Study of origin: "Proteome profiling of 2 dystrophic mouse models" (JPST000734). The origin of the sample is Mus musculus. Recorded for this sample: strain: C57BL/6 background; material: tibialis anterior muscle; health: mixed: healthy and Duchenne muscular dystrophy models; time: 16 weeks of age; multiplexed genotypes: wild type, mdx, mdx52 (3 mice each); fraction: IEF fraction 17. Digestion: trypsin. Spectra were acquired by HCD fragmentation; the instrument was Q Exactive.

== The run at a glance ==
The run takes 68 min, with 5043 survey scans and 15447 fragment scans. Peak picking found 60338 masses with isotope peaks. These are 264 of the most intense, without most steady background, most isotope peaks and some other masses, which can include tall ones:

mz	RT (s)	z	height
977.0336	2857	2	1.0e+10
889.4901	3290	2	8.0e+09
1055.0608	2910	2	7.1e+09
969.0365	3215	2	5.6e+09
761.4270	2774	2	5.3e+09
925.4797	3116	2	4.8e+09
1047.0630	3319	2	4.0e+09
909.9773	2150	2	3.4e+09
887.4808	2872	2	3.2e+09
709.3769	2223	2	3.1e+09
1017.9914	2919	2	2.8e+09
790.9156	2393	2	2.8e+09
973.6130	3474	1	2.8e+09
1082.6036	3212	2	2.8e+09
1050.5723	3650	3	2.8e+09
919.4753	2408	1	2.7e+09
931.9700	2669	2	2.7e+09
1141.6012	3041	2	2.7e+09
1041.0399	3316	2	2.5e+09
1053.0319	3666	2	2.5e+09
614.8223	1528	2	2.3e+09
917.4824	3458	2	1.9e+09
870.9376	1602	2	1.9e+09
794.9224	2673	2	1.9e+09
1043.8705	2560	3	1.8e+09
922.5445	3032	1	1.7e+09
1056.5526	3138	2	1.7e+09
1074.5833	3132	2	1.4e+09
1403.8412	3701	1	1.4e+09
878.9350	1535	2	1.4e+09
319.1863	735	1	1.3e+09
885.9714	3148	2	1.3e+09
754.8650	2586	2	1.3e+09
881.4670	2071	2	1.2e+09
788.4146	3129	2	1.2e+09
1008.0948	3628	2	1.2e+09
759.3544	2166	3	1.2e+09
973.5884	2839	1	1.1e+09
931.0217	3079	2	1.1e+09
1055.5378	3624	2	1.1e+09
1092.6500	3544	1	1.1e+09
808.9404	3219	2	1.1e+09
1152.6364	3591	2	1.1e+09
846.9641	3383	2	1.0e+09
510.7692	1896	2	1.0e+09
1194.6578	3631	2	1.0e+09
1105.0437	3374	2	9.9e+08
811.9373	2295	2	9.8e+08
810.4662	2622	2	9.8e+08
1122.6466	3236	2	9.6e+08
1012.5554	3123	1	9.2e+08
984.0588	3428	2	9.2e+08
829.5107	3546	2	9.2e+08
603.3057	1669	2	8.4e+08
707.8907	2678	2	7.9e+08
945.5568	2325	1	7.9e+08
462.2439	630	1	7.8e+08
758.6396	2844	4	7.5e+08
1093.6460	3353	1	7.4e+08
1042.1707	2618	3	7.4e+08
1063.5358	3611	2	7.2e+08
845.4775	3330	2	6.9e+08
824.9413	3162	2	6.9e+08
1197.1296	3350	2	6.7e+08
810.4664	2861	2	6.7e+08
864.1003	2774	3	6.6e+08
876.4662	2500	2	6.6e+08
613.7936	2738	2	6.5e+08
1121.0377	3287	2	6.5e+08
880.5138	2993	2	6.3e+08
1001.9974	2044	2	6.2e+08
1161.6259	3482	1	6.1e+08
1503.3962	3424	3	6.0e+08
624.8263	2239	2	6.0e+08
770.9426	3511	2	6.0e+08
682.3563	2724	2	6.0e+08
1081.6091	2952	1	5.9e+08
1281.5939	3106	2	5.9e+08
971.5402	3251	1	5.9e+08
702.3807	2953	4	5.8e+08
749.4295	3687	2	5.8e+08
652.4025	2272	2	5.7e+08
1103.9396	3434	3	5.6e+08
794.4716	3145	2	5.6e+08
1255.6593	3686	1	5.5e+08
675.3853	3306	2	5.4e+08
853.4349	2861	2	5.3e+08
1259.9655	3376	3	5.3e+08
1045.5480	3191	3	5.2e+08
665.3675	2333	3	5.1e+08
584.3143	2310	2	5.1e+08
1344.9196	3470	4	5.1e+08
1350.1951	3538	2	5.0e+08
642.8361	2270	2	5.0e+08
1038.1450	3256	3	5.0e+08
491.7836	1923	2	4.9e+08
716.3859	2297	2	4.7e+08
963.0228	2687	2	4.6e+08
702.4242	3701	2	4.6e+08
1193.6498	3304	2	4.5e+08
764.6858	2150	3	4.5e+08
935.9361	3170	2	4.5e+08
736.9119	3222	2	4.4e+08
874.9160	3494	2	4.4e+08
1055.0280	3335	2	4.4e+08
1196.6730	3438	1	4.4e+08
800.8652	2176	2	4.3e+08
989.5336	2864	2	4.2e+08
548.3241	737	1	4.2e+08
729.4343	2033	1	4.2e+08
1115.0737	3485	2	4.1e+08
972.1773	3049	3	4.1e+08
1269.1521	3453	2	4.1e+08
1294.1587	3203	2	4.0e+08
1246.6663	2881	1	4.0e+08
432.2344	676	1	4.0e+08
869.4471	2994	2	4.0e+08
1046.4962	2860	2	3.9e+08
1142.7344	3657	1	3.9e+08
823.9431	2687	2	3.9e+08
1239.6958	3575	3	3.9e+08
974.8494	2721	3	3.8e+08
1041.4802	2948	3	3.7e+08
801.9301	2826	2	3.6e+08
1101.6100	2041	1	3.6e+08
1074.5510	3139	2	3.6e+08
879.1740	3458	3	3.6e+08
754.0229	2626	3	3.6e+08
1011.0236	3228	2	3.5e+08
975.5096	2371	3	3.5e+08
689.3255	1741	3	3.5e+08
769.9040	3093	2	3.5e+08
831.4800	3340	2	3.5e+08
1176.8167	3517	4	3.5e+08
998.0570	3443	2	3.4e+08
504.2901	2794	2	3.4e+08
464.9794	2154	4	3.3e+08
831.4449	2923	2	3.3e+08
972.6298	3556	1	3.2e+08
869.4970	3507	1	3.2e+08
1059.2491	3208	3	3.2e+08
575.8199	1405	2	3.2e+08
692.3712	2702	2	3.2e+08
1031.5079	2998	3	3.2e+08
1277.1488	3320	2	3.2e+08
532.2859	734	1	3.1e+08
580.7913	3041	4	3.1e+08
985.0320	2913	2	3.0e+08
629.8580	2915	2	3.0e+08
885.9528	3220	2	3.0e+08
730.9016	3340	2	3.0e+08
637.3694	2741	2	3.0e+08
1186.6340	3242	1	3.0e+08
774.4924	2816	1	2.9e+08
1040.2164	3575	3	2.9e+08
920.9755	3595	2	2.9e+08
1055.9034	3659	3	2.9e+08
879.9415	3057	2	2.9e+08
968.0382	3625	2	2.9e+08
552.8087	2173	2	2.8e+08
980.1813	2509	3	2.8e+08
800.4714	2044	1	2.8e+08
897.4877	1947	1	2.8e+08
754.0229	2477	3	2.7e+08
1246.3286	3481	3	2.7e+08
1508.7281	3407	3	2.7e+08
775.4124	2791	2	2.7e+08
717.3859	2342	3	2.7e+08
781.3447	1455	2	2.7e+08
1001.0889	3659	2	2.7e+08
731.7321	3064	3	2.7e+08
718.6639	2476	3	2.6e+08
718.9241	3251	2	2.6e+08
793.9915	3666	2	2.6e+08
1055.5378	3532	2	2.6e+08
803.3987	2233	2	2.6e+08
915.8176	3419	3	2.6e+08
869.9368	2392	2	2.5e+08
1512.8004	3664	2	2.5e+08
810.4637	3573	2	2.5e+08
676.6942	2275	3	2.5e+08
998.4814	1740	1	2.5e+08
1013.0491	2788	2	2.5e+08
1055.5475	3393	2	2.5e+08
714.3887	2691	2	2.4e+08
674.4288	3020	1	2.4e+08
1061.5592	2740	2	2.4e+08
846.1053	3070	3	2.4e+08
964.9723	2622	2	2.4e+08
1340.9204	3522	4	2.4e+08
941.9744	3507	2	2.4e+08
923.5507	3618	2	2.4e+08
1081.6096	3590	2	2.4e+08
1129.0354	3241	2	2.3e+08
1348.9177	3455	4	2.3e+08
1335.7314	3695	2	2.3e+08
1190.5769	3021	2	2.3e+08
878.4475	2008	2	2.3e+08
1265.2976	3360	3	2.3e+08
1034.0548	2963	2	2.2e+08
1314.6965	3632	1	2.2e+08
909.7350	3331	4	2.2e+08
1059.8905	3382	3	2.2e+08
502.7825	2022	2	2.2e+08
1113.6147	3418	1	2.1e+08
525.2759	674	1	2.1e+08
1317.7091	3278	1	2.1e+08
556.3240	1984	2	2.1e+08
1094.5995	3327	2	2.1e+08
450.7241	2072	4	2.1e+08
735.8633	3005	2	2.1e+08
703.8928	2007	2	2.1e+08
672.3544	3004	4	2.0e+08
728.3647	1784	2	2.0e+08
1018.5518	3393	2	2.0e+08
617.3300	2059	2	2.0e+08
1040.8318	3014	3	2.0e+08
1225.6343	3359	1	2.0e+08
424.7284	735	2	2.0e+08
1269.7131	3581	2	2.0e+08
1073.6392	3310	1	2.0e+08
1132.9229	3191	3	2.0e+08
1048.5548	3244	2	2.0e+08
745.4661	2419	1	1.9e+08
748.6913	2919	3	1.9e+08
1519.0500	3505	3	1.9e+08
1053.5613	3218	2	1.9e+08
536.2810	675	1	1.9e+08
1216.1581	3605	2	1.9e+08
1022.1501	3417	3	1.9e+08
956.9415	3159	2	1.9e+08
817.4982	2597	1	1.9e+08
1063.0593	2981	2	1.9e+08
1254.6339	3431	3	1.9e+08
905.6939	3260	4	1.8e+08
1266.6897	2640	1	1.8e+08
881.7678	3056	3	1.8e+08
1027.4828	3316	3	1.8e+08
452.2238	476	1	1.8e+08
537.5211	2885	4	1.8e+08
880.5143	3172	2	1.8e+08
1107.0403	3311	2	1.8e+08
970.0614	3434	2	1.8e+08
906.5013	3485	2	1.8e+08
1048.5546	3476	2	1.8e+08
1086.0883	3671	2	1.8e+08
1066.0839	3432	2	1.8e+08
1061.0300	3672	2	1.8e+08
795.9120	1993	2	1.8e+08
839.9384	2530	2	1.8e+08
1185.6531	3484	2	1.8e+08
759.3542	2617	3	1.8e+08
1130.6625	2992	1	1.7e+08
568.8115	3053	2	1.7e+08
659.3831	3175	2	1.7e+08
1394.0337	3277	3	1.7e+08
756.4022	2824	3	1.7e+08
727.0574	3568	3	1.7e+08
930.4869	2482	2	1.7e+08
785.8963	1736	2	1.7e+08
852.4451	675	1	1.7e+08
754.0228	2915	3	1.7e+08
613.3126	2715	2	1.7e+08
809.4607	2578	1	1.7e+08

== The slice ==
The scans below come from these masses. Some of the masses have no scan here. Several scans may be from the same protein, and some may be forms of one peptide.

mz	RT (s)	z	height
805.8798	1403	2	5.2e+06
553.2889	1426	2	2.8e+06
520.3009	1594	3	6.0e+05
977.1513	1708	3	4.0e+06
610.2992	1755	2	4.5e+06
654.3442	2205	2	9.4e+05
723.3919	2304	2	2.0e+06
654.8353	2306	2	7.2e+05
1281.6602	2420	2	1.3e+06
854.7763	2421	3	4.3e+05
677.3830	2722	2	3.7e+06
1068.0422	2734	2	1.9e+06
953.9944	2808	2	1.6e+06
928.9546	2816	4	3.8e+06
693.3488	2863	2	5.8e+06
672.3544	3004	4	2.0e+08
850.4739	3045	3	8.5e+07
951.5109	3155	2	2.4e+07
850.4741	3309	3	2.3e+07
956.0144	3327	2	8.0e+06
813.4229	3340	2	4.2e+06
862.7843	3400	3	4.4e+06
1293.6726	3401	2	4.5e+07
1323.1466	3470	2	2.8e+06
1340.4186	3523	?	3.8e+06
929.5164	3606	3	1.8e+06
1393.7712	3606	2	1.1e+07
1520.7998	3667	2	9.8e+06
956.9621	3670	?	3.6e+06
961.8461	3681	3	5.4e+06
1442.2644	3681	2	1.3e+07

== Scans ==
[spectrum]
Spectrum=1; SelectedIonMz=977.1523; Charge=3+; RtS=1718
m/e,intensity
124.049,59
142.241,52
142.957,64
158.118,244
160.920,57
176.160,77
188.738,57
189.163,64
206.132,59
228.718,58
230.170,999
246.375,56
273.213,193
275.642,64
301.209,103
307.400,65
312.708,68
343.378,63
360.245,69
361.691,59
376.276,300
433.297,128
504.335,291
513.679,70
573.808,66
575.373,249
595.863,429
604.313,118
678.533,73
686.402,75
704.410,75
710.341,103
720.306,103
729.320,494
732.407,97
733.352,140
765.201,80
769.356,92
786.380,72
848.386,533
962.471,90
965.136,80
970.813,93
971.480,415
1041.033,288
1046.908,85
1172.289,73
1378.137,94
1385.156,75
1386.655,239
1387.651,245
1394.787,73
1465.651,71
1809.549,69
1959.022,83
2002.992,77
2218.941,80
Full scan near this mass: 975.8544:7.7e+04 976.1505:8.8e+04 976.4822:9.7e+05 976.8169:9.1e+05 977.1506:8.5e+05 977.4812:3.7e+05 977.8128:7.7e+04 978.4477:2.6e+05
Fragment ions: y1 at 376.276; y2 at 433.297; y3 at 504.335; y4 at 575.373; y5 at 704.410; y7++ at 595.863; y10++ at 732.407; b1 at 301.209; b4 at 604.313; b5 at 733.352; b6 at 848.386; y5-H2O at 686.402; a1 at 273.213; a2 at 360.245; precursor-NH3+++ at 970.813; intact tag at 230.170
Proposed peptide: [+229.1629]-ASSEEDGTNGASEASDEK[+229.1629]EAAGK[+229.1629] selected as M+2 [90%]; or [+229.1629]-ASSEEDGTN[+0.9840]GASEASDEK[+229.1629]EAAGK[+229.1629] selected as M+1 [10%]
The 1 Da shift has two readings: isotope or deamidation.
Protein: Very-long-chain (3R)-3-hydroxyacyl-CoA dehydratase 1 (Hacd1, Q9QY80)

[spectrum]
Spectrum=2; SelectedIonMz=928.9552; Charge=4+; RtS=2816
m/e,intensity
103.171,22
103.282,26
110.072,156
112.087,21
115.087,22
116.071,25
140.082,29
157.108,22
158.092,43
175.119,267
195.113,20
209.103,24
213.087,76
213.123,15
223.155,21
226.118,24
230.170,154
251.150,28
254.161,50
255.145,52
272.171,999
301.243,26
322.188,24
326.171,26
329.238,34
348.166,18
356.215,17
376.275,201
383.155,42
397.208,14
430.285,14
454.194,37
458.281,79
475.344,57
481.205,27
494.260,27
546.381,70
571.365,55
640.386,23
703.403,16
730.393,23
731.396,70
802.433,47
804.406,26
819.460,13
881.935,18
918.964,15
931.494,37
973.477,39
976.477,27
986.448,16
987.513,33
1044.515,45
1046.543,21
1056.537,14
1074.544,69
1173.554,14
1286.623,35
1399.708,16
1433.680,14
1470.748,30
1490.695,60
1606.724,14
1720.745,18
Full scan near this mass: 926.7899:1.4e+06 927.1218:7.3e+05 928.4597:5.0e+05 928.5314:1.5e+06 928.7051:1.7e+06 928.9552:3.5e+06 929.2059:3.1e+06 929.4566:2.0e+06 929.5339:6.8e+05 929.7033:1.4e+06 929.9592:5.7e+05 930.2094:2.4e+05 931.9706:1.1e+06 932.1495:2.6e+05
Fragment ions: y1 at 175.119; y2 at 272.171; b1 at 329.238; b2 at 458.281; b3 at 571.365; b4 at 731.396; b5 at 802.433; b7 at 987.513; b8 at 1074.544; b10 at 1286.623; b11 at 1399.708; b12 at 1470.748; b13++ at 804.406; y1-H2O at 157.108; y1-NH3 at 158.092; y2-H2O at 254.161; y2-NH3 at 255.145; b8-H2O at 1056.537; a1 at 301.243; a2 at 430.285; a4 at 703.403; a8 at 1046.543; internal AH at 209.103; internal PD at 213.087; internal HL-CO at 223.155; internal HL at 251.150; internal LAH at 322.188; internal PDL at 326.171; internal PDLA at 397.208; internal HLDD at 481.205; internal K[+229.1629]EQD at 730.393; imm. H at 110.072; imm. R-NH3 at 112.087; intact tag at 230.170
Proposed peptide: [+229.1629]-VELC[+57.0215]AQGSPDLAHLDDGPYEAGGEK[+229.1629]EQDPR selected as M+1 [85%]
Protein: Integrin alpha-7 (Itga7, Q61738)

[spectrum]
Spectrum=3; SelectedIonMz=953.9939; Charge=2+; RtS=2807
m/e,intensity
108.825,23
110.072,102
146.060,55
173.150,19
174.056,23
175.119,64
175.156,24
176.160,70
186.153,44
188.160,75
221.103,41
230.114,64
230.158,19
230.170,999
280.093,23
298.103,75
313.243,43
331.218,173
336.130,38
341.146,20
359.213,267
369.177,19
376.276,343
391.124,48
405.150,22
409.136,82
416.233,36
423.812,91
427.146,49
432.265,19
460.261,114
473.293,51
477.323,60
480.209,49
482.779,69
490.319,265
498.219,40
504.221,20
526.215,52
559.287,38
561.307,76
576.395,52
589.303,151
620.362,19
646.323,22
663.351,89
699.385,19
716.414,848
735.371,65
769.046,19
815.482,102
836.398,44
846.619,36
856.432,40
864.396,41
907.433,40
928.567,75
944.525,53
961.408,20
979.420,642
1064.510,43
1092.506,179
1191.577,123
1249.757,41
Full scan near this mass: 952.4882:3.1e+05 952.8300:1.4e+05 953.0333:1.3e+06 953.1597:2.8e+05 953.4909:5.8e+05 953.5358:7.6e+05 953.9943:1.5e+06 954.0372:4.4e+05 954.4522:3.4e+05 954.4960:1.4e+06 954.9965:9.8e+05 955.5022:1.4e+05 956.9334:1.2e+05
Fragment ions: y1 at 376.276; y2 at 490.319; y4 at 716.414; y5 at 815.482; y6 at 928.567; b1 at 359.213; b2 at 460.261; b3 at 589.303; b4 at 646.323; b5 at 864.396; b6 at 979.420; b7 at 1092.506; b8 at 1191.577; y2-NH3 at 473.293; y4-NH3 at 699.385; b6-H2O at 961.408; a1 at 331.218; a2 at 432.265; a3 at 561.307; a5 at 836.398; a7 at 1064.510; internal PEN at 341.146; internal GW[+31.9898]D at 391.124; intact tag at 230.170
Proposed peptide: [+229.1629]-ETEGW[+31.9898]DIVPENK[+229.1629] [90%]
Protein: Aspartyl aminopeptidase (Dnpep, Q9Z2W0)

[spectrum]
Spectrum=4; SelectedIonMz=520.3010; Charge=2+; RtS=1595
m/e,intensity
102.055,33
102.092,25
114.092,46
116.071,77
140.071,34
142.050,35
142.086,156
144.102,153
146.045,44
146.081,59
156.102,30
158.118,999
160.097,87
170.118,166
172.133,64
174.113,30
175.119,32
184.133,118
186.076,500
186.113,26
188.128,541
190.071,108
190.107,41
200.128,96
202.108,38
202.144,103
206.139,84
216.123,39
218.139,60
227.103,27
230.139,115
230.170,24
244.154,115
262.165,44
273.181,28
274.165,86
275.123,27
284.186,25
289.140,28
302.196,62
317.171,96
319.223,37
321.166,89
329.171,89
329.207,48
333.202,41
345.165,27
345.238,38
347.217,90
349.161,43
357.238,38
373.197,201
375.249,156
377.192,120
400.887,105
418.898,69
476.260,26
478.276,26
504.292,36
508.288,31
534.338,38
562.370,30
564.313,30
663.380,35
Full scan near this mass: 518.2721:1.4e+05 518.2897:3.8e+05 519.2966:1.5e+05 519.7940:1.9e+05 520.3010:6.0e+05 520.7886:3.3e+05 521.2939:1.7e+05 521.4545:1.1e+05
Fragment ions: no assignments
Proposed peptide: no confident match

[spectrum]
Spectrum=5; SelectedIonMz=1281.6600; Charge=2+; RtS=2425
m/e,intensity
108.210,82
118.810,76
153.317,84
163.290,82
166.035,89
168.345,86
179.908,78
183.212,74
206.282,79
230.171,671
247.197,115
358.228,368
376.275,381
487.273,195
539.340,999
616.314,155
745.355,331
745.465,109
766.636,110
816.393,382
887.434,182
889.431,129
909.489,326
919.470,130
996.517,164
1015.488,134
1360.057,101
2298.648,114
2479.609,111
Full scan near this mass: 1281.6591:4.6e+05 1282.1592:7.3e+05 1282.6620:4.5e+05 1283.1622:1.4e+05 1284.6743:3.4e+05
Fragment ions: y1 at 376.275; y2 at 539.340; y6 at 909.489; y7 at 996.517; b1 at 358.228; b2 at 487.273; b3 at 616.314; b4 at 745.355; b5 at 816.393; b6 at 887.434; b7 at 1015.488; intact tag at 230.171
Proposed peptide: [+229.1629]-QEEEAAQQGPAVVSPASDYK[+229.1629] [99%]
Protein: Sperm-associated antigen 7 (Spag7, Q7TNE3)

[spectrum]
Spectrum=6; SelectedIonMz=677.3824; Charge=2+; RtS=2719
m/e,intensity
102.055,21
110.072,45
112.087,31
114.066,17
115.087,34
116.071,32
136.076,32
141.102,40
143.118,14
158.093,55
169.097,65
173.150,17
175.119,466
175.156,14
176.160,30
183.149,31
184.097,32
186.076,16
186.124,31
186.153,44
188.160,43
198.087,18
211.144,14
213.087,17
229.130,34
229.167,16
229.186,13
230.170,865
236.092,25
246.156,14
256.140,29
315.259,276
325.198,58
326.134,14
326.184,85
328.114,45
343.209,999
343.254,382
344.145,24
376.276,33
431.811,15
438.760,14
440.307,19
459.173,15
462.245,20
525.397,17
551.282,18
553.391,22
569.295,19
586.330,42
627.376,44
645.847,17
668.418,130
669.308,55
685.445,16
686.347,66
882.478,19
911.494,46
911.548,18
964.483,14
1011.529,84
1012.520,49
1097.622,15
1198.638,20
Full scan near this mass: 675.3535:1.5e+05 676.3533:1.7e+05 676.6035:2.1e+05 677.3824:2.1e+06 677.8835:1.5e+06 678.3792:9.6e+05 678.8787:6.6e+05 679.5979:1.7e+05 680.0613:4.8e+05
Fragment ions: y1 at 175.119; y2 at 246.156; y3 at 343.209; y5 at 686.347; b1 at 343.254; b2 at 440.307; b3 at 553.391; b4 at 668.418; y1-NH3 at 158.093; y2-NH3 at 229.130; y3-H2O at 325.198; y3-NH3 at 326.184; a1 at 315.259; a3 at 525.397; internal PA-CO at 141.102; internal PA at 169.097; internal PL-CO at 183.149; internal PL at 211.144; internal DP at 213.087; internal DK[+100.0160] at 344.145; internal DK[+100.0160]D at 459.173; internal PLDK[+100.0160]D at 669.308; imm. R-NH3 at 112.087; intact tag at 230.170
Proposed peptide: [+229.1629]-LPLDK[+100.0160]DPAR [90%]
Protein: Plectin (Plec, Q9QXS1)

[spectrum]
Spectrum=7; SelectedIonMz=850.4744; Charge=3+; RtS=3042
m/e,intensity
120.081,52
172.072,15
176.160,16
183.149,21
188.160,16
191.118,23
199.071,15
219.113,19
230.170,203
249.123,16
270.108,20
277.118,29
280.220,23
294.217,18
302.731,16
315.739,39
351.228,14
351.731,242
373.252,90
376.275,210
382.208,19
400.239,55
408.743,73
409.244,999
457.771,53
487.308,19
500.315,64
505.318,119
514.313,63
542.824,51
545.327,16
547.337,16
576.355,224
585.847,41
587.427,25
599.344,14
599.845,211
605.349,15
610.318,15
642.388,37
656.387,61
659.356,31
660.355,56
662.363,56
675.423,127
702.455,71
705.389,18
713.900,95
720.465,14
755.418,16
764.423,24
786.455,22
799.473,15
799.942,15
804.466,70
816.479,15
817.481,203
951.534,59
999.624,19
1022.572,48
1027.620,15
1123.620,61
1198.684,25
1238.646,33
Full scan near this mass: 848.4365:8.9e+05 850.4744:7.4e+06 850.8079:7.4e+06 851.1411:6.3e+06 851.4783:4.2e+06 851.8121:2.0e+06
Fragment ions: y1 at 376.275; y2 at 505.318; y3 at 576.355; y4 at 675.423; y5 at 804.466; y6 at 951.534; y7 at 1022.572; y8 at 1123.620; y9 at 1238.646; b1 at 587.427; b1++ at 294.217; b2 at 702.455; b2++ at 351.731; b3 at 817.481; b3++ at 409.244; b4++ at 457.771; b5 at 1027.620; b5++ at 514.313; b6++ at 542.824; b7 at 1198.684; b7++ at 599.845; b8++ at 656.387; b9++ at 713.900; b10++ at 764.423; b11++ at 799.942; y2-H2O at 487.308; y5-H2O at 786.455; b3-H2O at 799.473; b3-H2O++ at 400.239; b9-NH3++ at 705.389; b10-H2O++ at 755.418; a5 at 999.624; internal GN at 172.072; internal AF-CO at 191.118; internal AF at 219.113; internal FE-CO at 249.123; internal FE at 277.118; internal PIGN at 382.208; internal PIGNLN[+0.9840] at 610.318; imm. F at 120.081; intact tag at 230.170
Proposed peptide: [+229.1629]-K[+229.1629]DDPIGNLN[+0.9840]TAFEVAEK[+229.1629] [99%]
Protein: Alpha-actinin-3 (Actn3, O88990)

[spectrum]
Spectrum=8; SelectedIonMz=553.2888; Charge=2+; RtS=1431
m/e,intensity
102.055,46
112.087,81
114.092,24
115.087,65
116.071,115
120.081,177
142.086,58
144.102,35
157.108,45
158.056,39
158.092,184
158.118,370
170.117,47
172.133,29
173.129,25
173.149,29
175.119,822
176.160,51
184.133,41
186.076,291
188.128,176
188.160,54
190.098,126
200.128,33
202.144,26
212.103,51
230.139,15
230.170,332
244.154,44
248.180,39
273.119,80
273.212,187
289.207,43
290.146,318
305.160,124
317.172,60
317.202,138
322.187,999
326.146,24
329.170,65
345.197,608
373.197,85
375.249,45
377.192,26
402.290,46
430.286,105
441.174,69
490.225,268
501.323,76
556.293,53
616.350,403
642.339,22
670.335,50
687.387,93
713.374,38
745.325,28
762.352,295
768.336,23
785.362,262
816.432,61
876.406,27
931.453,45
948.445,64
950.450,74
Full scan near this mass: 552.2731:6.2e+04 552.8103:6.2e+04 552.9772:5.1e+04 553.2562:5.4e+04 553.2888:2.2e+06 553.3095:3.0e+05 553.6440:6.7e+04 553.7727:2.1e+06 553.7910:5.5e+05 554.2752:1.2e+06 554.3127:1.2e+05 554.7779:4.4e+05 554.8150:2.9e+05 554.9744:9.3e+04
Fragment ions: y1 at 175.119; y2 at 290.146; y4 at 490.225; b1 at 317.202; b2 at 430.286; b3 at 501.323; b4 at 616.350; b5 at 687.387; b6 at 816.432; b7 at 931.453; y1-H2O at 157.108; y1-NH3 at 158.092; y2-NH3 at 273.119; a1 at 289.207; a2 at 402.290; imm. E at 102.055; imm. R-NH3 at 112.087; intact tag at 230.170
Proposed peptide: [+229.1629]-SIADAEDR [99%]
Protein: Poly(A) RNA polymerase, mitochondrial (Mtpap, Q9D0D3)

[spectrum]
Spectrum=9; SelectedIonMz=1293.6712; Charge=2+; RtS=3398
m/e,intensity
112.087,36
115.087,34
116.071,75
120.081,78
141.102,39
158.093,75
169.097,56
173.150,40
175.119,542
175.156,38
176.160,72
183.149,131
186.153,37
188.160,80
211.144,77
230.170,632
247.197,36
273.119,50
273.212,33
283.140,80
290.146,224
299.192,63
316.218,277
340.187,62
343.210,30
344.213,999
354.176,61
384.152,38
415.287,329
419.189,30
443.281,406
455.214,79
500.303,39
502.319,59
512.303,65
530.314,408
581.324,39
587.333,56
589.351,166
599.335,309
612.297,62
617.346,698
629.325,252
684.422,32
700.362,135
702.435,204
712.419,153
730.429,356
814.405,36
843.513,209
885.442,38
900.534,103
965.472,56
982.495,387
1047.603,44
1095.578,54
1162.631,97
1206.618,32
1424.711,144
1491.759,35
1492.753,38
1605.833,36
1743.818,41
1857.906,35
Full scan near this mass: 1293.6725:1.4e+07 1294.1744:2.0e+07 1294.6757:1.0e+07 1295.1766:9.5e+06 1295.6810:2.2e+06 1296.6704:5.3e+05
Fragment ions: y1 at 175.119; y2 at 290.146; y3 at 419.189; y5 at 629.325; y6 at 700.362; y7 at 814.405; y8 at 885.442; y9 at 982.495; y10 at 1095.578; y13 at 1424.711; y16 at 1743.818; b1 at 344.213; b2 at 443.281; b3 at 530.314; b4 at 617.346; b5 at 730.429; b6 at 843.513; b7 at 900.534; b8 at 1047.603; b9 at 1162.631; b12 at 1491.759; y1-NH3 at 158.093; y2-NH3 at 273.119; y5-NH3 at 612.297; y9-NH3 at 965.472; y11-NH3 at 1206.618; b3-H2O at 512.303; b4-H2O at 599.335; b5-H2O at 712.419; a1 at 316.218; a2 at 415.287; a3 at 502.319; a4 at 589.351; a5 at 702.435; internal PA-CO at 141.102; internal PA at 169.097; internal LP-CO at 183.149; internal LP at 211.144; internal PAN at 283.140; internal PIE at 340.187; internal PANA at 354.176; internal PIED at 455.214; imm. R-NH3 at 112.087; imm. F at 120.081; intact tag at 230.170; b12 13C at 1492.753
Proposed peptide: [+229.1629]-NVSSILGFDSNQLPANAPIEDR [99%]
Protein: [Pyruvate dehydrogenase [acetyl-transferring]]-phosphatase 1, mitochondrial (Pdp1, Q3UV70)

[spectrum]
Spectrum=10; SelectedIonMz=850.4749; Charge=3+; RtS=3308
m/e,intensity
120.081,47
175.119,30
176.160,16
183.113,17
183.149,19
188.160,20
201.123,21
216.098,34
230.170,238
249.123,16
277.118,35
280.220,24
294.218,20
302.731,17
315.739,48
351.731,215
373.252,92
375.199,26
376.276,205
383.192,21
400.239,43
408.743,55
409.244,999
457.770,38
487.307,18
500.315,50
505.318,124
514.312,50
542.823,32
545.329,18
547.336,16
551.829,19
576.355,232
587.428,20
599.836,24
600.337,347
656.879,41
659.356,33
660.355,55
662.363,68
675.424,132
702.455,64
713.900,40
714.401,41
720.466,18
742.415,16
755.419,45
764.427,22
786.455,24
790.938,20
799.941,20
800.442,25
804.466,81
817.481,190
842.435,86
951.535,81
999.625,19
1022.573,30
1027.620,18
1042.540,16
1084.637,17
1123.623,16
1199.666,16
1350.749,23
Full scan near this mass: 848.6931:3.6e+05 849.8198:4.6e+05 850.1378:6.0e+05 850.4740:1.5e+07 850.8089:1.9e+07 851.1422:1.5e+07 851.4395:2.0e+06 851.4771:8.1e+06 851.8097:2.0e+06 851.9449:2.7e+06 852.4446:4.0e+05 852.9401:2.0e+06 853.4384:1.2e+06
The same precursor as scan 7, but 4 min later. A modification may sit on another residue here, which would move the fragments between the two sites. Recurring here: that scan's y1, y2, y3, y4, y5, y6, y7 and y8.
Fragment ions: y1 at 376.276; y2 at 505.318; y3 at 576.355; y4 at 675.424; y5 at 804.466; y6 at 951.535; y7 at 1022.573; y8 at 1123.623; y10 at 1350.749; b1 at 587.428; b1++ at 294.218; b2 at 702.455; b2++ at 351.731; b3 at 817.481; b3++ at 409.244; b4++ at 457.770; b5 at 1027.620; b5++ at 514.312; b6 at 1084.637; b6++ at 542.823; b7 at 1199.666; b7++ at 600.337; b8++ at 656.879; b9++ at 713.900; b10++ at 764.427; b11++ at 799.941; y2-H2O at 487.307; y5-H2O at 786.455; b3-H2O++ at 400.239; b10-H2O++ at 755.419; b11-H2O++ at 790.938; a5 at 999.625; internal NT at 216.098; internal FE-CO at 249.123; internal FE at 277.118; internal DPIG at 383.192; imm. F at 120.081; intact tag at 230.170; b9++ 13C at 714.401; b11++ 13C at 800.442
Proposed peptide: [+229.1629]-K[+229.1629]DDPIGN[+0.9840]LNTAFEVAEK[+229.1629] [99%]
Protein: Alpha-actinin-3 (Actn3, O88990)

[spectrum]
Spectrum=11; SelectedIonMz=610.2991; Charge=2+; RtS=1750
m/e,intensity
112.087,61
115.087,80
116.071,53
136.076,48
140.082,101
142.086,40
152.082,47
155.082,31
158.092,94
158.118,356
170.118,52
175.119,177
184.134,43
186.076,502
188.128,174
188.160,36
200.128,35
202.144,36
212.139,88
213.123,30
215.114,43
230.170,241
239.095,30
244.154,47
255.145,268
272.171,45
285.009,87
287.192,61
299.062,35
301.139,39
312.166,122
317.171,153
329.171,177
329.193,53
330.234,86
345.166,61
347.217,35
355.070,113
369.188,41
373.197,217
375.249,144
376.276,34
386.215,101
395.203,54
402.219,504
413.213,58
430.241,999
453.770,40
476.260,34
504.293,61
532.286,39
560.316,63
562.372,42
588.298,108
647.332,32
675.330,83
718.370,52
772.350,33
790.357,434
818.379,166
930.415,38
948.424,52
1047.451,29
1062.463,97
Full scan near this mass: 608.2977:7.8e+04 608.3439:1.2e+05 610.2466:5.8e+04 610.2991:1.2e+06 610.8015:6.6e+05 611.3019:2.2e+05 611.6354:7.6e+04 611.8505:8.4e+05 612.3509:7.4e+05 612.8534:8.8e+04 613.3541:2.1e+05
Fragment ions: y1 at 175.119; y2 at 272.171; y3 at 329.193; y4 at 430.241; y7 at 818.379; b1 at 287.192; b2 at 402.219; b3 at 588.298; b4 at 675.330; b5 at 790.357; b7 at 948.424; y1-NH3 at 158.092; y2-NH3 at 255.145; y3-NH3 at 312.166; y4-NH3 at 413.213; b5-H2O at 772.350; b7-H2O at 930.415; a4 at 647.332; internal GP at 155.082; imm. R-NH3 at 112.087; intact tag at 230.170
Proposed peptide: [+229.1629]-GDWSDTGPR [99%]
Protein: DDB1- and CUL4-associated factor 6 (Dcaf6, Q9DC22)

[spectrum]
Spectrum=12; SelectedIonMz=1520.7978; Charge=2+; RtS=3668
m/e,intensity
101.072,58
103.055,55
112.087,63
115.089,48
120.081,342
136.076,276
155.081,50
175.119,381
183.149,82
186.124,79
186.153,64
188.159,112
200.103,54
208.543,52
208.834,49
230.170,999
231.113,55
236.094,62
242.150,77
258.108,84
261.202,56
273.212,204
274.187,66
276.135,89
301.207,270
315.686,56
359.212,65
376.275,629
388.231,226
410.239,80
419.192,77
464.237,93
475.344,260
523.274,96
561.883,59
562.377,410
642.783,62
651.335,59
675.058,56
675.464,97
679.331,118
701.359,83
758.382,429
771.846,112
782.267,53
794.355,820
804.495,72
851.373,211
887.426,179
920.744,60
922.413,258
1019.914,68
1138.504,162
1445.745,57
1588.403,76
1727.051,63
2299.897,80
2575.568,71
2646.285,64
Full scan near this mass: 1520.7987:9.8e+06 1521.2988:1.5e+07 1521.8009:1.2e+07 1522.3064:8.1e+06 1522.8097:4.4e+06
Fragment ions: y1 at 376.275; y2 at 475.344; y3 at 562.377; y4 at 675.464; y5 at 804.495; b1 at 301.207; b2 at 464.237; b4 at 679.331; b5 at 794.355; b6 at 851.373; b7 at 922.413; a1 at 273.212; a3 at 523.274; a4 at 651.335; internal LQ at 242.150; internal QE at 258.108; internal QF at 276.135; imm. Q at 101.072; imm. F at 120.081; intact tag at 230.170
Proposed peptide: [+229.1629]-AM[+31.9898]SQDGASQFQEVILQELELSVK[+229.1629] [90%]
Protein: UTP--glucose-1-phosphate uridylyltransferase (Ugp2, Q91ZJ5)

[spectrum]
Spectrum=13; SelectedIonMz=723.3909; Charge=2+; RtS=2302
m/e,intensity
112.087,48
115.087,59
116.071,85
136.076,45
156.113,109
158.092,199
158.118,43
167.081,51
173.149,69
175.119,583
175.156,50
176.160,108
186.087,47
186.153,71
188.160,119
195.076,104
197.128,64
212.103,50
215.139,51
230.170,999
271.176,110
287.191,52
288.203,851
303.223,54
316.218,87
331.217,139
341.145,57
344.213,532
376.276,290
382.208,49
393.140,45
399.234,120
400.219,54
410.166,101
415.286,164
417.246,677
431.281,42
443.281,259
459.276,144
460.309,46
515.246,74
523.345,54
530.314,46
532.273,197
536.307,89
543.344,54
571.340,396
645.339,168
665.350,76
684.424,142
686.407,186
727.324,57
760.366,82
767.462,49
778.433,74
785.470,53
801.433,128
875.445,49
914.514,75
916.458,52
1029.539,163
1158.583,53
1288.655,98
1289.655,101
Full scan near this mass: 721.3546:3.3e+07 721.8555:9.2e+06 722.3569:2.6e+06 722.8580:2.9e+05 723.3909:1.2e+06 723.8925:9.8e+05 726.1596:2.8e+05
Fragment ions: y1 at 175.119; y2 at 288.203; y3 at 417.246; y4 at 532.273; y7 at 875.445; b1 at 344.213; b2 at 443.281; b3 at 571.340; b4 at 684.424; b5 at 785.470; b6 at 914.514; b7 at 1029.539; b8 at 1158.583; y1-NH3 at 158.092; y2-NH3 at 271.176; y3-H2O at 399.234; y3-NH3 at 400.219; y4-NH3 at 515.246; b5-H2O at 767.462; a1 at 316.218; a2 at 415.286; a3 at 543.344; internal LT-H2O at 197.128; internal LT at 215.139; imm. R-NH3 at 112.087; intact tag at 230.170
Proposed peptide: [+229.1629]-NVQLTEN[+0.9840]EIR [99%]
Protein: Serine/threonine-protein phosphatase PP1-alpha catalytic subunit (Ppp1ca, P62137)

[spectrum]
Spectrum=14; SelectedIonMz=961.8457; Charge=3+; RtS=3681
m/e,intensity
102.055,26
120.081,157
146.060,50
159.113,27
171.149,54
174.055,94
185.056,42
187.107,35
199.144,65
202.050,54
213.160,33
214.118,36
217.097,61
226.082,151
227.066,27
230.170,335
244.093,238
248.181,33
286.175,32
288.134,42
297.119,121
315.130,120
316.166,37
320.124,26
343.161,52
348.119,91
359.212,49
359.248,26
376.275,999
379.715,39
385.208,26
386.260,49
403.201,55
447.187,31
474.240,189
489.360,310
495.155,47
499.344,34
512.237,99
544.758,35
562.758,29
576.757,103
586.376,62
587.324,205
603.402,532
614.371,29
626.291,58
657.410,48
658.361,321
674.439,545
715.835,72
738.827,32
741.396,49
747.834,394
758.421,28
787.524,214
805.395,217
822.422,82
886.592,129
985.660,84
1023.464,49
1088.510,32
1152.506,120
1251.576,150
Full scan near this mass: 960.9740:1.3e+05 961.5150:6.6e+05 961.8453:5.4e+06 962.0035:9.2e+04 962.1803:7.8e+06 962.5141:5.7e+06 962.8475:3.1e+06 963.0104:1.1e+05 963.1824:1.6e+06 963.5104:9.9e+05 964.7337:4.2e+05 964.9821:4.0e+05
Fragment ions: y1 at 376.275; y2 at 489.360; y3 at 603.402; y4 at 674.439; y5 at 787.524; y6 at 886.592; y7 at 985.660; b1 at 359.212; b2 at 474.240; b3 at 587.324; b4 at 658.361; b5 at 805.395; b6 at 1023.464; b7 at 1152.506; b8 at 1251.576; y1-NH3 at 359.248; y4-NH3 at 657.410; b5-CH4SO at 741.396; b7-CH4SO at 1088.510; internal SV-CO at 159.113; internal VV-CO at 171.149; internal SV at 187.107; internal VV at 199.144; internal VL at 213.160; internal VN at 214.118; internal NE-H2O at 226.082; internal NE at 244.093; internal SVV at 286.175; internal NEA-H2O at 297.119; internal NEA at 315.130; internal W[+31.9898]E-CO at 320.124; internal EVN at 343.161; internal W[+31.9898]E at 348.119; internal W[+31.9898]EV at 447.187; internal M[+15.9949]W[+31.9898]E at 495.155; imm. E at 102.055; imm. F at 120.081; intact tag at 230.170
Proposed peptide: [+229.1629]-EDIAM[+15.9949]W[+31.9898]EVNEAFSVVVLANIK[+229.1629] [90%]
Protein: Acetyl-CoA acetyltransferase, mitochondrial (Acat1, Q8QZT1)

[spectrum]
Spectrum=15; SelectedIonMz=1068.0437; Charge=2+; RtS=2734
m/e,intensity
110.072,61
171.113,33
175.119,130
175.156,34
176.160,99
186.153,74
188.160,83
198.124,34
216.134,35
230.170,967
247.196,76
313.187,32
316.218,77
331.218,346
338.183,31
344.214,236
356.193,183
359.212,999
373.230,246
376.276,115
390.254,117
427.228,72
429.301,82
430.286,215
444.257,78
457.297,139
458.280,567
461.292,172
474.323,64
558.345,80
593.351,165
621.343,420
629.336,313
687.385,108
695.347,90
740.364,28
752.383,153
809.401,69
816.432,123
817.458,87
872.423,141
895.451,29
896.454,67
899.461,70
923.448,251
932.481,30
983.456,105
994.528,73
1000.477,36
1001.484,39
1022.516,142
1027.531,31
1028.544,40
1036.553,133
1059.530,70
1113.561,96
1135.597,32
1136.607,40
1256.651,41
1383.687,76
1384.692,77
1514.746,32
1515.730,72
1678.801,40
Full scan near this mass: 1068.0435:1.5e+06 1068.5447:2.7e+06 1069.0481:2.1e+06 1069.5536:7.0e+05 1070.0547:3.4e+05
Fragment ions: y1 at 175.119; y4 at 444.257; y6 at 629.336; y9 at 872.423; y10 at 1000.477; y11 at 1113.561; y14 at 1383.687; y15 at 1514.746; b1 at 359.212; b2 at 458.280; b3 at 621.343; b4 at 752.383; b5 at 809.401; b6 at 923.448; b7 at 1022.516; b8 at 1135.597; y3-NH3 at 356.193; y4-NH3 at 427.228; y7-H2O at 740.364; y10-NH3 at 983.456; a1 at 331.218; a2 at 430.286; a3 at 593.351; a6 at 895.451; a7 at 994.528; precursor-NH3++ at 1059.530; intact tag at 230.170; y10 13C at 1001.484; b8 13C at 1136.607; y14 13C at 1384.692
Proposed peptide: [+229.1629]-EVYMGNVIQGGEGQAPTR [99%]
Protein: Acetyl-CoA acetyltransferase, mitochondrial (Acat1, Q8QZT1)

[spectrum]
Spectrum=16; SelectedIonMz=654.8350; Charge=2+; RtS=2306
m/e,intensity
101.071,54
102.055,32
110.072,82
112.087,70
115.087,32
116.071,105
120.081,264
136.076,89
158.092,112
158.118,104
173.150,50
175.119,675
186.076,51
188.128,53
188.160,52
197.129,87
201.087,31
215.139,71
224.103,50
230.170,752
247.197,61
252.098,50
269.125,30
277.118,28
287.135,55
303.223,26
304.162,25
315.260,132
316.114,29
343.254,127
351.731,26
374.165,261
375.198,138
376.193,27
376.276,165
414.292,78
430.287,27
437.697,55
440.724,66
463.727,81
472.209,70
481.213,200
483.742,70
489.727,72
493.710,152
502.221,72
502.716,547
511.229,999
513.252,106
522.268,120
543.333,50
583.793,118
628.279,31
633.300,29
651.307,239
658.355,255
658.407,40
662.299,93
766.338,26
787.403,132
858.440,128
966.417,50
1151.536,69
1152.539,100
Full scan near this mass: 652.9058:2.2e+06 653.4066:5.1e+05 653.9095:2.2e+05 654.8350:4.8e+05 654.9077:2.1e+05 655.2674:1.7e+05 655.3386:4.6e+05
Fragment ions: y1 at 175.119; y2 at 304.162; y4 at 522.268; y5 at 651.307; y6 at 766.338; y8 at 966.417; b1 at 343.254; b2 at 414.292; b3 at 543.333; b4 at 658.355; b5 at 787.403; b6 at 858.440; y1-NH3 at 158.092; y2-NH3 at 287.135; y5-H2O at 633.300; a1 at 315.260; internal AED at 316.114; imm. E at 102.055; imm. R-NH3 at 112.087; imm. F at 120.081; intact tag at 230.170
Proposed peptide: [+229.1629]-LAEDEAFQ[+0.9840]R [99%]
Protein: Plectin (Plec, Q9QXS1)

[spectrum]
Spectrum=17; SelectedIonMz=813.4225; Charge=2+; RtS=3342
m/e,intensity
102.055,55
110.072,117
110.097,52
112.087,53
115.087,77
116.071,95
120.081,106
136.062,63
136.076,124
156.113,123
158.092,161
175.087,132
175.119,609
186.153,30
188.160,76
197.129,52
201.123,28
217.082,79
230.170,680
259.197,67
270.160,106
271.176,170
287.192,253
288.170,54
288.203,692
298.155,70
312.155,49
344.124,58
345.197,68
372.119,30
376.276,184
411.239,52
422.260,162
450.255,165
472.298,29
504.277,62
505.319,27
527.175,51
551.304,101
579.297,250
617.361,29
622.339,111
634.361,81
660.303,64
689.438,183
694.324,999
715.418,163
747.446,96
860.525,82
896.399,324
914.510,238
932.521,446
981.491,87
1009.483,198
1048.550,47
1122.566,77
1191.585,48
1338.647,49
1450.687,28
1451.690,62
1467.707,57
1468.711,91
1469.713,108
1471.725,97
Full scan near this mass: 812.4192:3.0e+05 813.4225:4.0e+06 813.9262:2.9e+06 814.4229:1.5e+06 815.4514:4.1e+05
Fragment ions: y1 at 175.119; y2 at 288.203; y4 at 504.277; y5 at 617.361; y7 at 932.521; b1 at 287.192; b2 at 450.255; b3 at 579.297; b4 at 694.324; b5 at 896.399; b6 at 1009.483; b7 at 1122.566; b9 at 1338.647; y1-NH3 at 158.092; y2-NH3 at 271.176; y7-H2O at 914.510; b8-H2O at 1191.585; a1 at 259.197; a2 at 422.260; a3 at 551.304; a6 at 981.491; internal LS at 201.123; internal SE at 217.082; imm. E at 102.055; imm. R-NH3 at 112.087; imm. Y at 136.076; intact tag at 230.170
Proposed peptide: [+229.1629]-GYEDW[+15.9949]LLSEIR [90%]
Protein: Alpha-actinin-3 (Actn3, O88990)

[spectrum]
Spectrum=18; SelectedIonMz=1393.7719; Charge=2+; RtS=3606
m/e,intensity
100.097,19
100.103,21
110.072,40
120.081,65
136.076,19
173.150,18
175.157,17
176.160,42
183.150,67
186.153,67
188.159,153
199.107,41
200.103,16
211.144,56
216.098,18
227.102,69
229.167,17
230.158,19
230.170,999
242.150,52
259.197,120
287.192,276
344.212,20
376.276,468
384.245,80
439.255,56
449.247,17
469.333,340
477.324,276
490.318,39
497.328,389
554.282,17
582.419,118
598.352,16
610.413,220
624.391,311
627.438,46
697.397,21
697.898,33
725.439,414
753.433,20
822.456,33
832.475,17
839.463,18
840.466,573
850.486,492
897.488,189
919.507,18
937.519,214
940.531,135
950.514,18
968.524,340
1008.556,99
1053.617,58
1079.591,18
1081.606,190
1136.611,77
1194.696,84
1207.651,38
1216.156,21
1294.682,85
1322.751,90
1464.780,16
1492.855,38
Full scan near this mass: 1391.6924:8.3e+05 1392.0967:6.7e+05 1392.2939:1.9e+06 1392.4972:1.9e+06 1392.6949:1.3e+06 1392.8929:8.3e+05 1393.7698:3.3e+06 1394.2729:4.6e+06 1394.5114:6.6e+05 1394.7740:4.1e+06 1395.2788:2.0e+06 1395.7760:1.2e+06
Fragment ions: y1 at 376.276; y2 at 477.324; y3 at 624.391; y4 at 753.433; y5 at 850.486; y6 at 937.519; y7 at 1008.556; y8 at 1079.591; y9 at 1136.611; y10 at 1207.651; y11 at 1294.682; y13 at 1464.780; b1 at 287.192; b2 at 384.245; b3 at 497.328; b4 at 610.413; b5 at 725.439; b6 at 840.466; b7 at 897.488; b8 at 968.524; b9 at 1081.606; b10 at 1194.696; b11 at 1322.751; b13 at 1492.855; y5-H2O at 832.475; y6-H2O at 919.507; b6-H2O at 822.456; b8-H2O at 950.514; a1 at 259.197; a3 at 469.333; a4 at 582.419; a8 at 940.531; a9 at 1053.617; internal PL-CO at 183.150; internal PE-CO at 199.107; internal QA at 200.103; internal PL at 211.144; internal SAG at 216.098; internal PE at 227.102; internal LQ at 242.150; internal PLLD at 439.255; internal PLLDD at 554.282; imm. F at 120.081; intact tag at 230.170
Proposed peptide: [+229.1629]-GPLLDDGALLQAVSAGAASPEFTK[+229.1629] [99%]
Protein: Protein FAM98A (Fam98a, Q3TJZ6)

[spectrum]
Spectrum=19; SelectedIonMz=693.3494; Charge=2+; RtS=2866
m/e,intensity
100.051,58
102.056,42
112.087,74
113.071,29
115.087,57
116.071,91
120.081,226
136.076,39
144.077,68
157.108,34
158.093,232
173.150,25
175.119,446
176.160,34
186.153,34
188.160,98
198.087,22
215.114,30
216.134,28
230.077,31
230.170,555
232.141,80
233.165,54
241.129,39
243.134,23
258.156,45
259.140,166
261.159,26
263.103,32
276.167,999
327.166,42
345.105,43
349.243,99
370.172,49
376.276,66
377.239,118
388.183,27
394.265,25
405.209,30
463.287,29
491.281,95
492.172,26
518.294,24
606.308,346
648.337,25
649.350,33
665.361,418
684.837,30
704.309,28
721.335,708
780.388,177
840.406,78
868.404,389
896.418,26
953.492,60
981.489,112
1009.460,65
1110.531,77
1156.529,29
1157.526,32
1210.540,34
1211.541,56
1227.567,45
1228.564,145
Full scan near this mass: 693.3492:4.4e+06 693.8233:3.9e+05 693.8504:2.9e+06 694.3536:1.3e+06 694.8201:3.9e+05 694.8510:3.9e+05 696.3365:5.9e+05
Fragment ions: y1 at 175.119; y2 at 276.167; y3 at 405.209; y4 at 518.294; y5 at 665.361; y6 at 780.388; y8 at 1009.460; b1 at 377.239; b2 at 491.281; b3 at 606.308; b4 at 721.335; b5 at 868.404; b6 at 981.489; b7 at 1110.531; y1-H2O at 157.108; y1-NH3 at 158.093; y2-H2O at 258.156; y2-NH3 at 259.140; y3-NH3 at 388.183; y5-NH3 at 648.337; b4-NH3 at 704.309; a1 at 349.243; a2 at 463.287; a5 at 840.406; a6 at 953.492; precursor-NH3++ at 684.837; internal ND at 230.077; internal FI-CO at 233.165; internal IE at 243.134; internal FI at 261.159; internal DF at 263.103; internal NDD at 345.105; internal NDDF at 492.172; imm. E at 102.056; imm. R-NH3 at 112.087; imm. F at 120.081; intact tag at 230.170
Proposed peptide: [+229.1629]-FNDDFIETR [99%]
Protein: Sorting nexin-7 (Snx7, Q9CY18)

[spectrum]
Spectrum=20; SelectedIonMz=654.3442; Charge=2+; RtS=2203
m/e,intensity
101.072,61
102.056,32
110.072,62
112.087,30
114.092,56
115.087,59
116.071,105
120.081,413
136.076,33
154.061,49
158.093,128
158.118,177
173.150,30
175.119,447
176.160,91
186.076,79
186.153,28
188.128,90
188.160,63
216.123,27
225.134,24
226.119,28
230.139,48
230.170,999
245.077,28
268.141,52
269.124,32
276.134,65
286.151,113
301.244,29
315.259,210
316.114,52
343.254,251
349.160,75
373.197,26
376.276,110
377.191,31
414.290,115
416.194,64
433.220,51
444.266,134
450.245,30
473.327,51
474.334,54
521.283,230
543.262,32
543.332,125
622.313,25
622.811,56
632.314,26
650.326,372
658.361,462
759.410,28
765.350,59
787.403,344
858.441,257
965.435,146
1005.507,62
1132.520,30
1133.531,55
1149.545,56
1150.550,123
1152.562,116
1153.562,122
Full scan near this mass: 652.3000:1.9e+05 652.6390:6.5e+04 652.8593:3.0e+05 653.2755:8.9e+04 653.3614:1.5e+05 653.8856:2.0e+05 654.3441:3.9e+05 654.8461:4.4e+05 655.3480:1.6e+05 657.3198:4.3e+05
Compared with scan 16, the neutral mass is about 0.98 Da lighter. The peaks in common include that scan's b1, b2, b3, b4, b5, b6 and y1. Moved by the same mass: scan 16's y4 to 521.283, y5 to 650.326, y6 to 765.350, y8 to 965.435.
Fragment ions: y1 at 175.119; y3 at 450.245; y4 at 521.283; y5 at 650.326; y6 at 765.350; y8 at 965.435; b1 at 343.254; b2 at 414.290; b3 at 543.332; b4 at 658.361; b5 at 787.403; b6 at 858.441; b7 at 1005.507; y1-NH3 at 158.093; y2-NH3 at 286.151; y3-NH3 at 433.220; y5-H2O at 632.314; a1 at 315.259; a5 at 759.410; internal ED at 245.077; internal FQ at 276.134; internal AED at 316.114; imm. Q at 101.072; imm. E at 102.056; imm. R-NH3 at 112.087; imm. F at 120.081; intact tag at 230.170
Proposed peptide: [+229.1629]-LAEDEAFQR [99%]
Protein: Plectin (Plec, Q9QXS1)

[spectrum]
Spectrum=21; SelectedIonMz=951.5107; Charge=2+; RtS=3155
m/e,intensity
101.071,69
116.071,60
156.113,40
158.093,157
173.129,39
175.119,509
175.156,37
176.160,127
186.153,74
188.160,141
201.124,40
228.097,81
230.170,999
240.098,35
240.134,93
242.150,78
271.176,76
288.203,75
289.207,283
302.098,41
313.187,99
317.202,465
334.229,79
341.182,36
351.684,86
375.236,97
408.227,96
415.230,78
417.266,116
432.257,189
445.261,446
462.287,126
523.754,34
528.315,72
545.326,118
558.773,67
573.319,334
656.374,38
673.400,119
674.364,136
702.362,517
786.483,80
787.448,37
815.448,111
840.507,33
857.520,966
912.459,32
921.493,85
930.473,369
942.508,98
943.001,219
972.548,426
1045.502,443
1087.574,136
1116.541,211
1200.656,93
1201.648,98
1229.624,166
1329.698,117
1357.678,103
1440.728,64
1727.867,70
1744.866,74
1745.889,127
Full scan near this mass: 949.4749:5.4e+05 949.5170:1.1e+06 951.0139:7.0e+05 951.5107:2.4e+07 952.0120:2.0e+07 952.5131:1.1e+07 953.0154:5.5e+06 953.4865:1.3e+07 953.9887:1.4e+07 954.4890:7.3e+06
Fragment ions: y1 at 175.119; y2 at 288.203; y3 at 375.236; y4 at 432.257; y6 at 673.400; y7 at 786.483; y8 at 857.520; y9 at 972.548; y10 at 1087.574; y11 at 1200.656; y12 at 1329.698; b1 at 317.202; b2 at 445.261; b3 at 573.319; b4 at 702.362; b5 at 815.448; b6 at 930.473; b7 at 1045.502; b8 at 1116.541; b9 at 1229.624; b10 at 1357.678; y1-NH3 at 158.093; y2-NH3 at 271.176; y4-NH3 at 415.230; y5-NH3 at 528.315; y6-NH3 at 656.374; y13-NH3 at 1440.728; b6-H2O at 912.459; a1 at 289.207; a2 at 417.266; a3 at 545.326; a4 at 674.364; a5 at 787.448; precursor-H2O++ at 942.508; precursor-NH3++ at 943.001; internal SL-CO at 173.129; internal SL at 201.124; internal LQ at 242.150; internal DDA at 302.098; internal ALQ at 313.187; imm. Q at 101.071; intact tag at 230.170
Proposed peptide: [+229.1629]-SQQELDDALQIGSLR [99%]
Protein: Transforming, acidic coiled-coil containing protein 2 (Tacc2, E9Q8T1)

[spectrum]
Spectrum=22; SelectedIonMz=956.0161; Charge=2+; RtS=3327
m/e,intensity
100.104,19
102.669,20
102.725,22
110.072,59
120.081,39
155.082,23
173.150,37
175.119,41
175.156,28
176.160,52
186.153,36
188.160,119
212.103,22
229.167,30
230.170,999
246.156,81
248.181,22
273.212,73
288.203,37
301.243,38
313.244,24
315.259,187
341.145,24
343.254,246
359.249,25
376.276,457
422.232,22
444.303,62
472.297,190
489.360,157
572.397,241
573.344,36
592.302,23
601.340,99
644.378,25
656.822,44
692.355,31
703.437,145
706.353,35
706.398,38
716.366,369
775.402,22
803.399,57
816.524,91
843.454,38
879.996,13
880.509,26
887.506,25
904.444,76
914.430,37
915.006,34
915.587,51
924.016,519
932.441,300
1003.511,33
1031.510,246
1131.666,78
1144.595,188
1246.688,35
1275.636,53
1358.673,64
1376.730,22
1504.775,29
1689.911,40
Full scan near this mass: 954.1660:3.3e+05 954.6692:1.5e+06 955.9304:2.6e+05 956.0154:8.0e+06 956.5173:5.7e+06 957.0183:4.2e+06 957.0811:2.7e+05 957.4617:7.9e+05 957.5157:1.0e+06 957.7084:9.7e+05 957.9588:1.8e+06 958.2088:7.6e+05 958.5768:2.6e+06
Fragment ions: y1 at 376.276; y2 at 489.360; b1 at 343.254; b2 at 472.297; b3 at 601.340; b4 at 716.366; b5 at 803.399; b6 at 932.441; b7 at 1031.510; b8 at 1144.595; b9 at 1275.636; y1-NH3 at 359.249; y3-CH4SO at 572.397; y4-CH4SO at 703.437; y5-CH4SO at 816.524; y6-CH4SO at 915.587; y8-CH4SO at 1131.666; y9-CH4SO at 1246.688; y11-CH4SO at 1504.775; b6-H2O at 914.430; b10-CH4SO at 1358.673; a1 at 315.259; a2 at 444.303; a3 at 573.344; a5 at 775.402; a6 at 904.444; a7 at 1003.511; precursor-CH4SO++ at 924.016; intact tag at 230.170
Proposed peptide: [+229.1629]-IEEDSEVLMM[+15.9949]IK[+229.1629] [95%]
Protein: Protein CutA (Cuta, Q9CQ89)

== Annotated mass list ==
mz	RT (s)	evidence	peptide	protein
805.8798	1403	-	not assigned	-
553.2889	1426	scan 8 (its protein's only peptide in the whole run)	[+229.1629]-SIADAEDR	Mtpap (rests on one peptide)
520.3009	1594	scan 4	not assigned	-
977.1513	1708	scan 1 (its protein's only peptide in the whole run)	[+229.1629]-ASSEEDGTNGASEASDEK[+229.1629]EAAGK[+229.1629] selected as M+2	Hacd1 (rests on one peptide)
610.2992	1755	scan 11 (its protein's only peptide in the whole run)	[+229.1629]-GDWSDTGPR	Dcaf6 (rests on one peptide)
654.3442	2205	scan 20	[+229.1629]-LAEDEAFQR	Plec
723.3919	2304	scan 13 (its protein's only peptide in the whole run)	[+229.1629]-NVQLTEN[+0.9840]EIR	Ppp1ca (rests on one peptide)
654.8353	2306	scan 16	[+229.1629]-LAEDEAFQ[+0.9840]R	Plec
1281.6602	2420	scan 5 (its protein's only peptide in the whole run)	[+229.1629]-QEEEAAQQGPAVVSPASDYK[+229.1629]	Spag7 (rests on one peptide)
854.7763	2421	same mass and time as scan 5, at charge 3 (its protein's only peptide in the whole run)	[+229.1629]-QEEEAAQQGPAVVSPASDYK[+229.1629]	Spag7 (rests on one peptide)
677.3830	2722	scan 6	[+229.1629]-LPLDK[+100.0160]DPAR	Plec
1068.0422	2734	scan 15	[+229.1629]-EVYMGNVIQGGEGQAPTR	Acat1
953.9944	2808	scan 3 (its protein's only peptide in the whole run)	[+229.1629]-ETEGW[+31.9898]DIVPENK[+229.1629]	Dnpep (rests on one peptide)
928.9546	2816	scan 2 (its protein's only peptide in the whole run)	[+229.1629]-VELC[+57.0215]AQGSPDLAHLDDGPYEAGGEK[+229.1629]EQDPR selected as M+1	Itga7 (rests on one peptide)
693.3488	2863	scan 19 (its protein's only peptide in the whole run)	[+229.1629]-FNDDFIETR	Snx7 (rests on one peptide)
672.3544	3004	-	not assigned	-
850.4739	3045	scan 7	[+229.1629]-K[+229.1629]DDPIGNLN[+0.9840]TAFEVAEK[+229.1629]	Actn3
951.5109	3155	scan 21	[+229.1629]-SQQELDDALQIGSLR	Tacc2
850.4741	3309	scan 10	[+229.1629]-K[+229.1629]DDPIGN[+0.9840]LNTAFEVAEK[+229.1629]	Actn3
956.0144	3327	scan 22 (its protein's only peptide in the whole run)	[+229.1629]-IEEDSEVLMM[+15.9949]IK[+229.1629]	Cuta (rests on one peptide)
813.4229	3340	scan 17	[+229.1629]-GYEDW[+15.9949]LLSEIR	Actn3
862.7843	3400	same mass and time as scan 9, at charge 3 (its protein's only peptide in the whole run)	[+229.1629]-NVSSILGFDSNQLPANAPIEDR	Pdp1 (rests on one peptide)
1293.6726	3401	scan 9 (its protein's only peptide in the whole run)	[+229.1629]-NVSSILGFDSNQLPANAPIEDR	Pdp1 (rests on one peptide)
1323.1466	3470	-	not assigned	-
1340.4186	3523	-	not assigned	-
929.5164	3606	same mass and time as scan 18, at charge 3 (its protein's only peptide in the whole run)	[+229.1629]-GPLLDDGALLQAVSAGAASPEFTK[+229.1629]	Fam98a (rests on one peptide)
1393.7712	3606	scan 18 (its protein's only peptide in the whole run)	[+229.1629]-GPLLDDGALLQAVSAGAASPEFTK[+229.1629]	Fam98a (rests on one peptide)
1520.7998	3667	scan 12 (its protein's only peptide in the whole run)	[+229.1629]-AM[+31.9898]SQDGASQFQEVILQELELSVK[+229.1629]	Ugp2 (rests on one peptide)
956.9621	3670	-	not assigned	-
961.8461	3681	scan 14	[+229.1629]-EDIAM[+15.9949]W[+31.9898]EVNEAFSVVVLANIK[+229.1629]	Acat1
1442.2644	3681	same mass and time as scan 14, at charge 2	[+229.1629]-EDIAM[+15.9949]W[+31.9898]EVNEAFSVVVLANIK[+229.1629]	Acat1

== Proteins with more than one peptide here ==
- Scans 6, 16 and 20: 2 peptides of Plectin (Plec, Q9QXS1). These scans cover residues 1154-1162 and 2014-2022 of its 4691 residues.
- Scans 7, 10 and 17: 2 peptides of Alpha-actinin-3 (Actn3, O88990). These scans cover residues 211-227 and 390-400 of its 900 residues.
- Scans 14 and 15: 2 peptides of Acetyl-CoA acetyltransferase, mitochondrial (Acat1, Q8QZT1). These scans cover residues 85-102 and 342-362 of its 424 residues.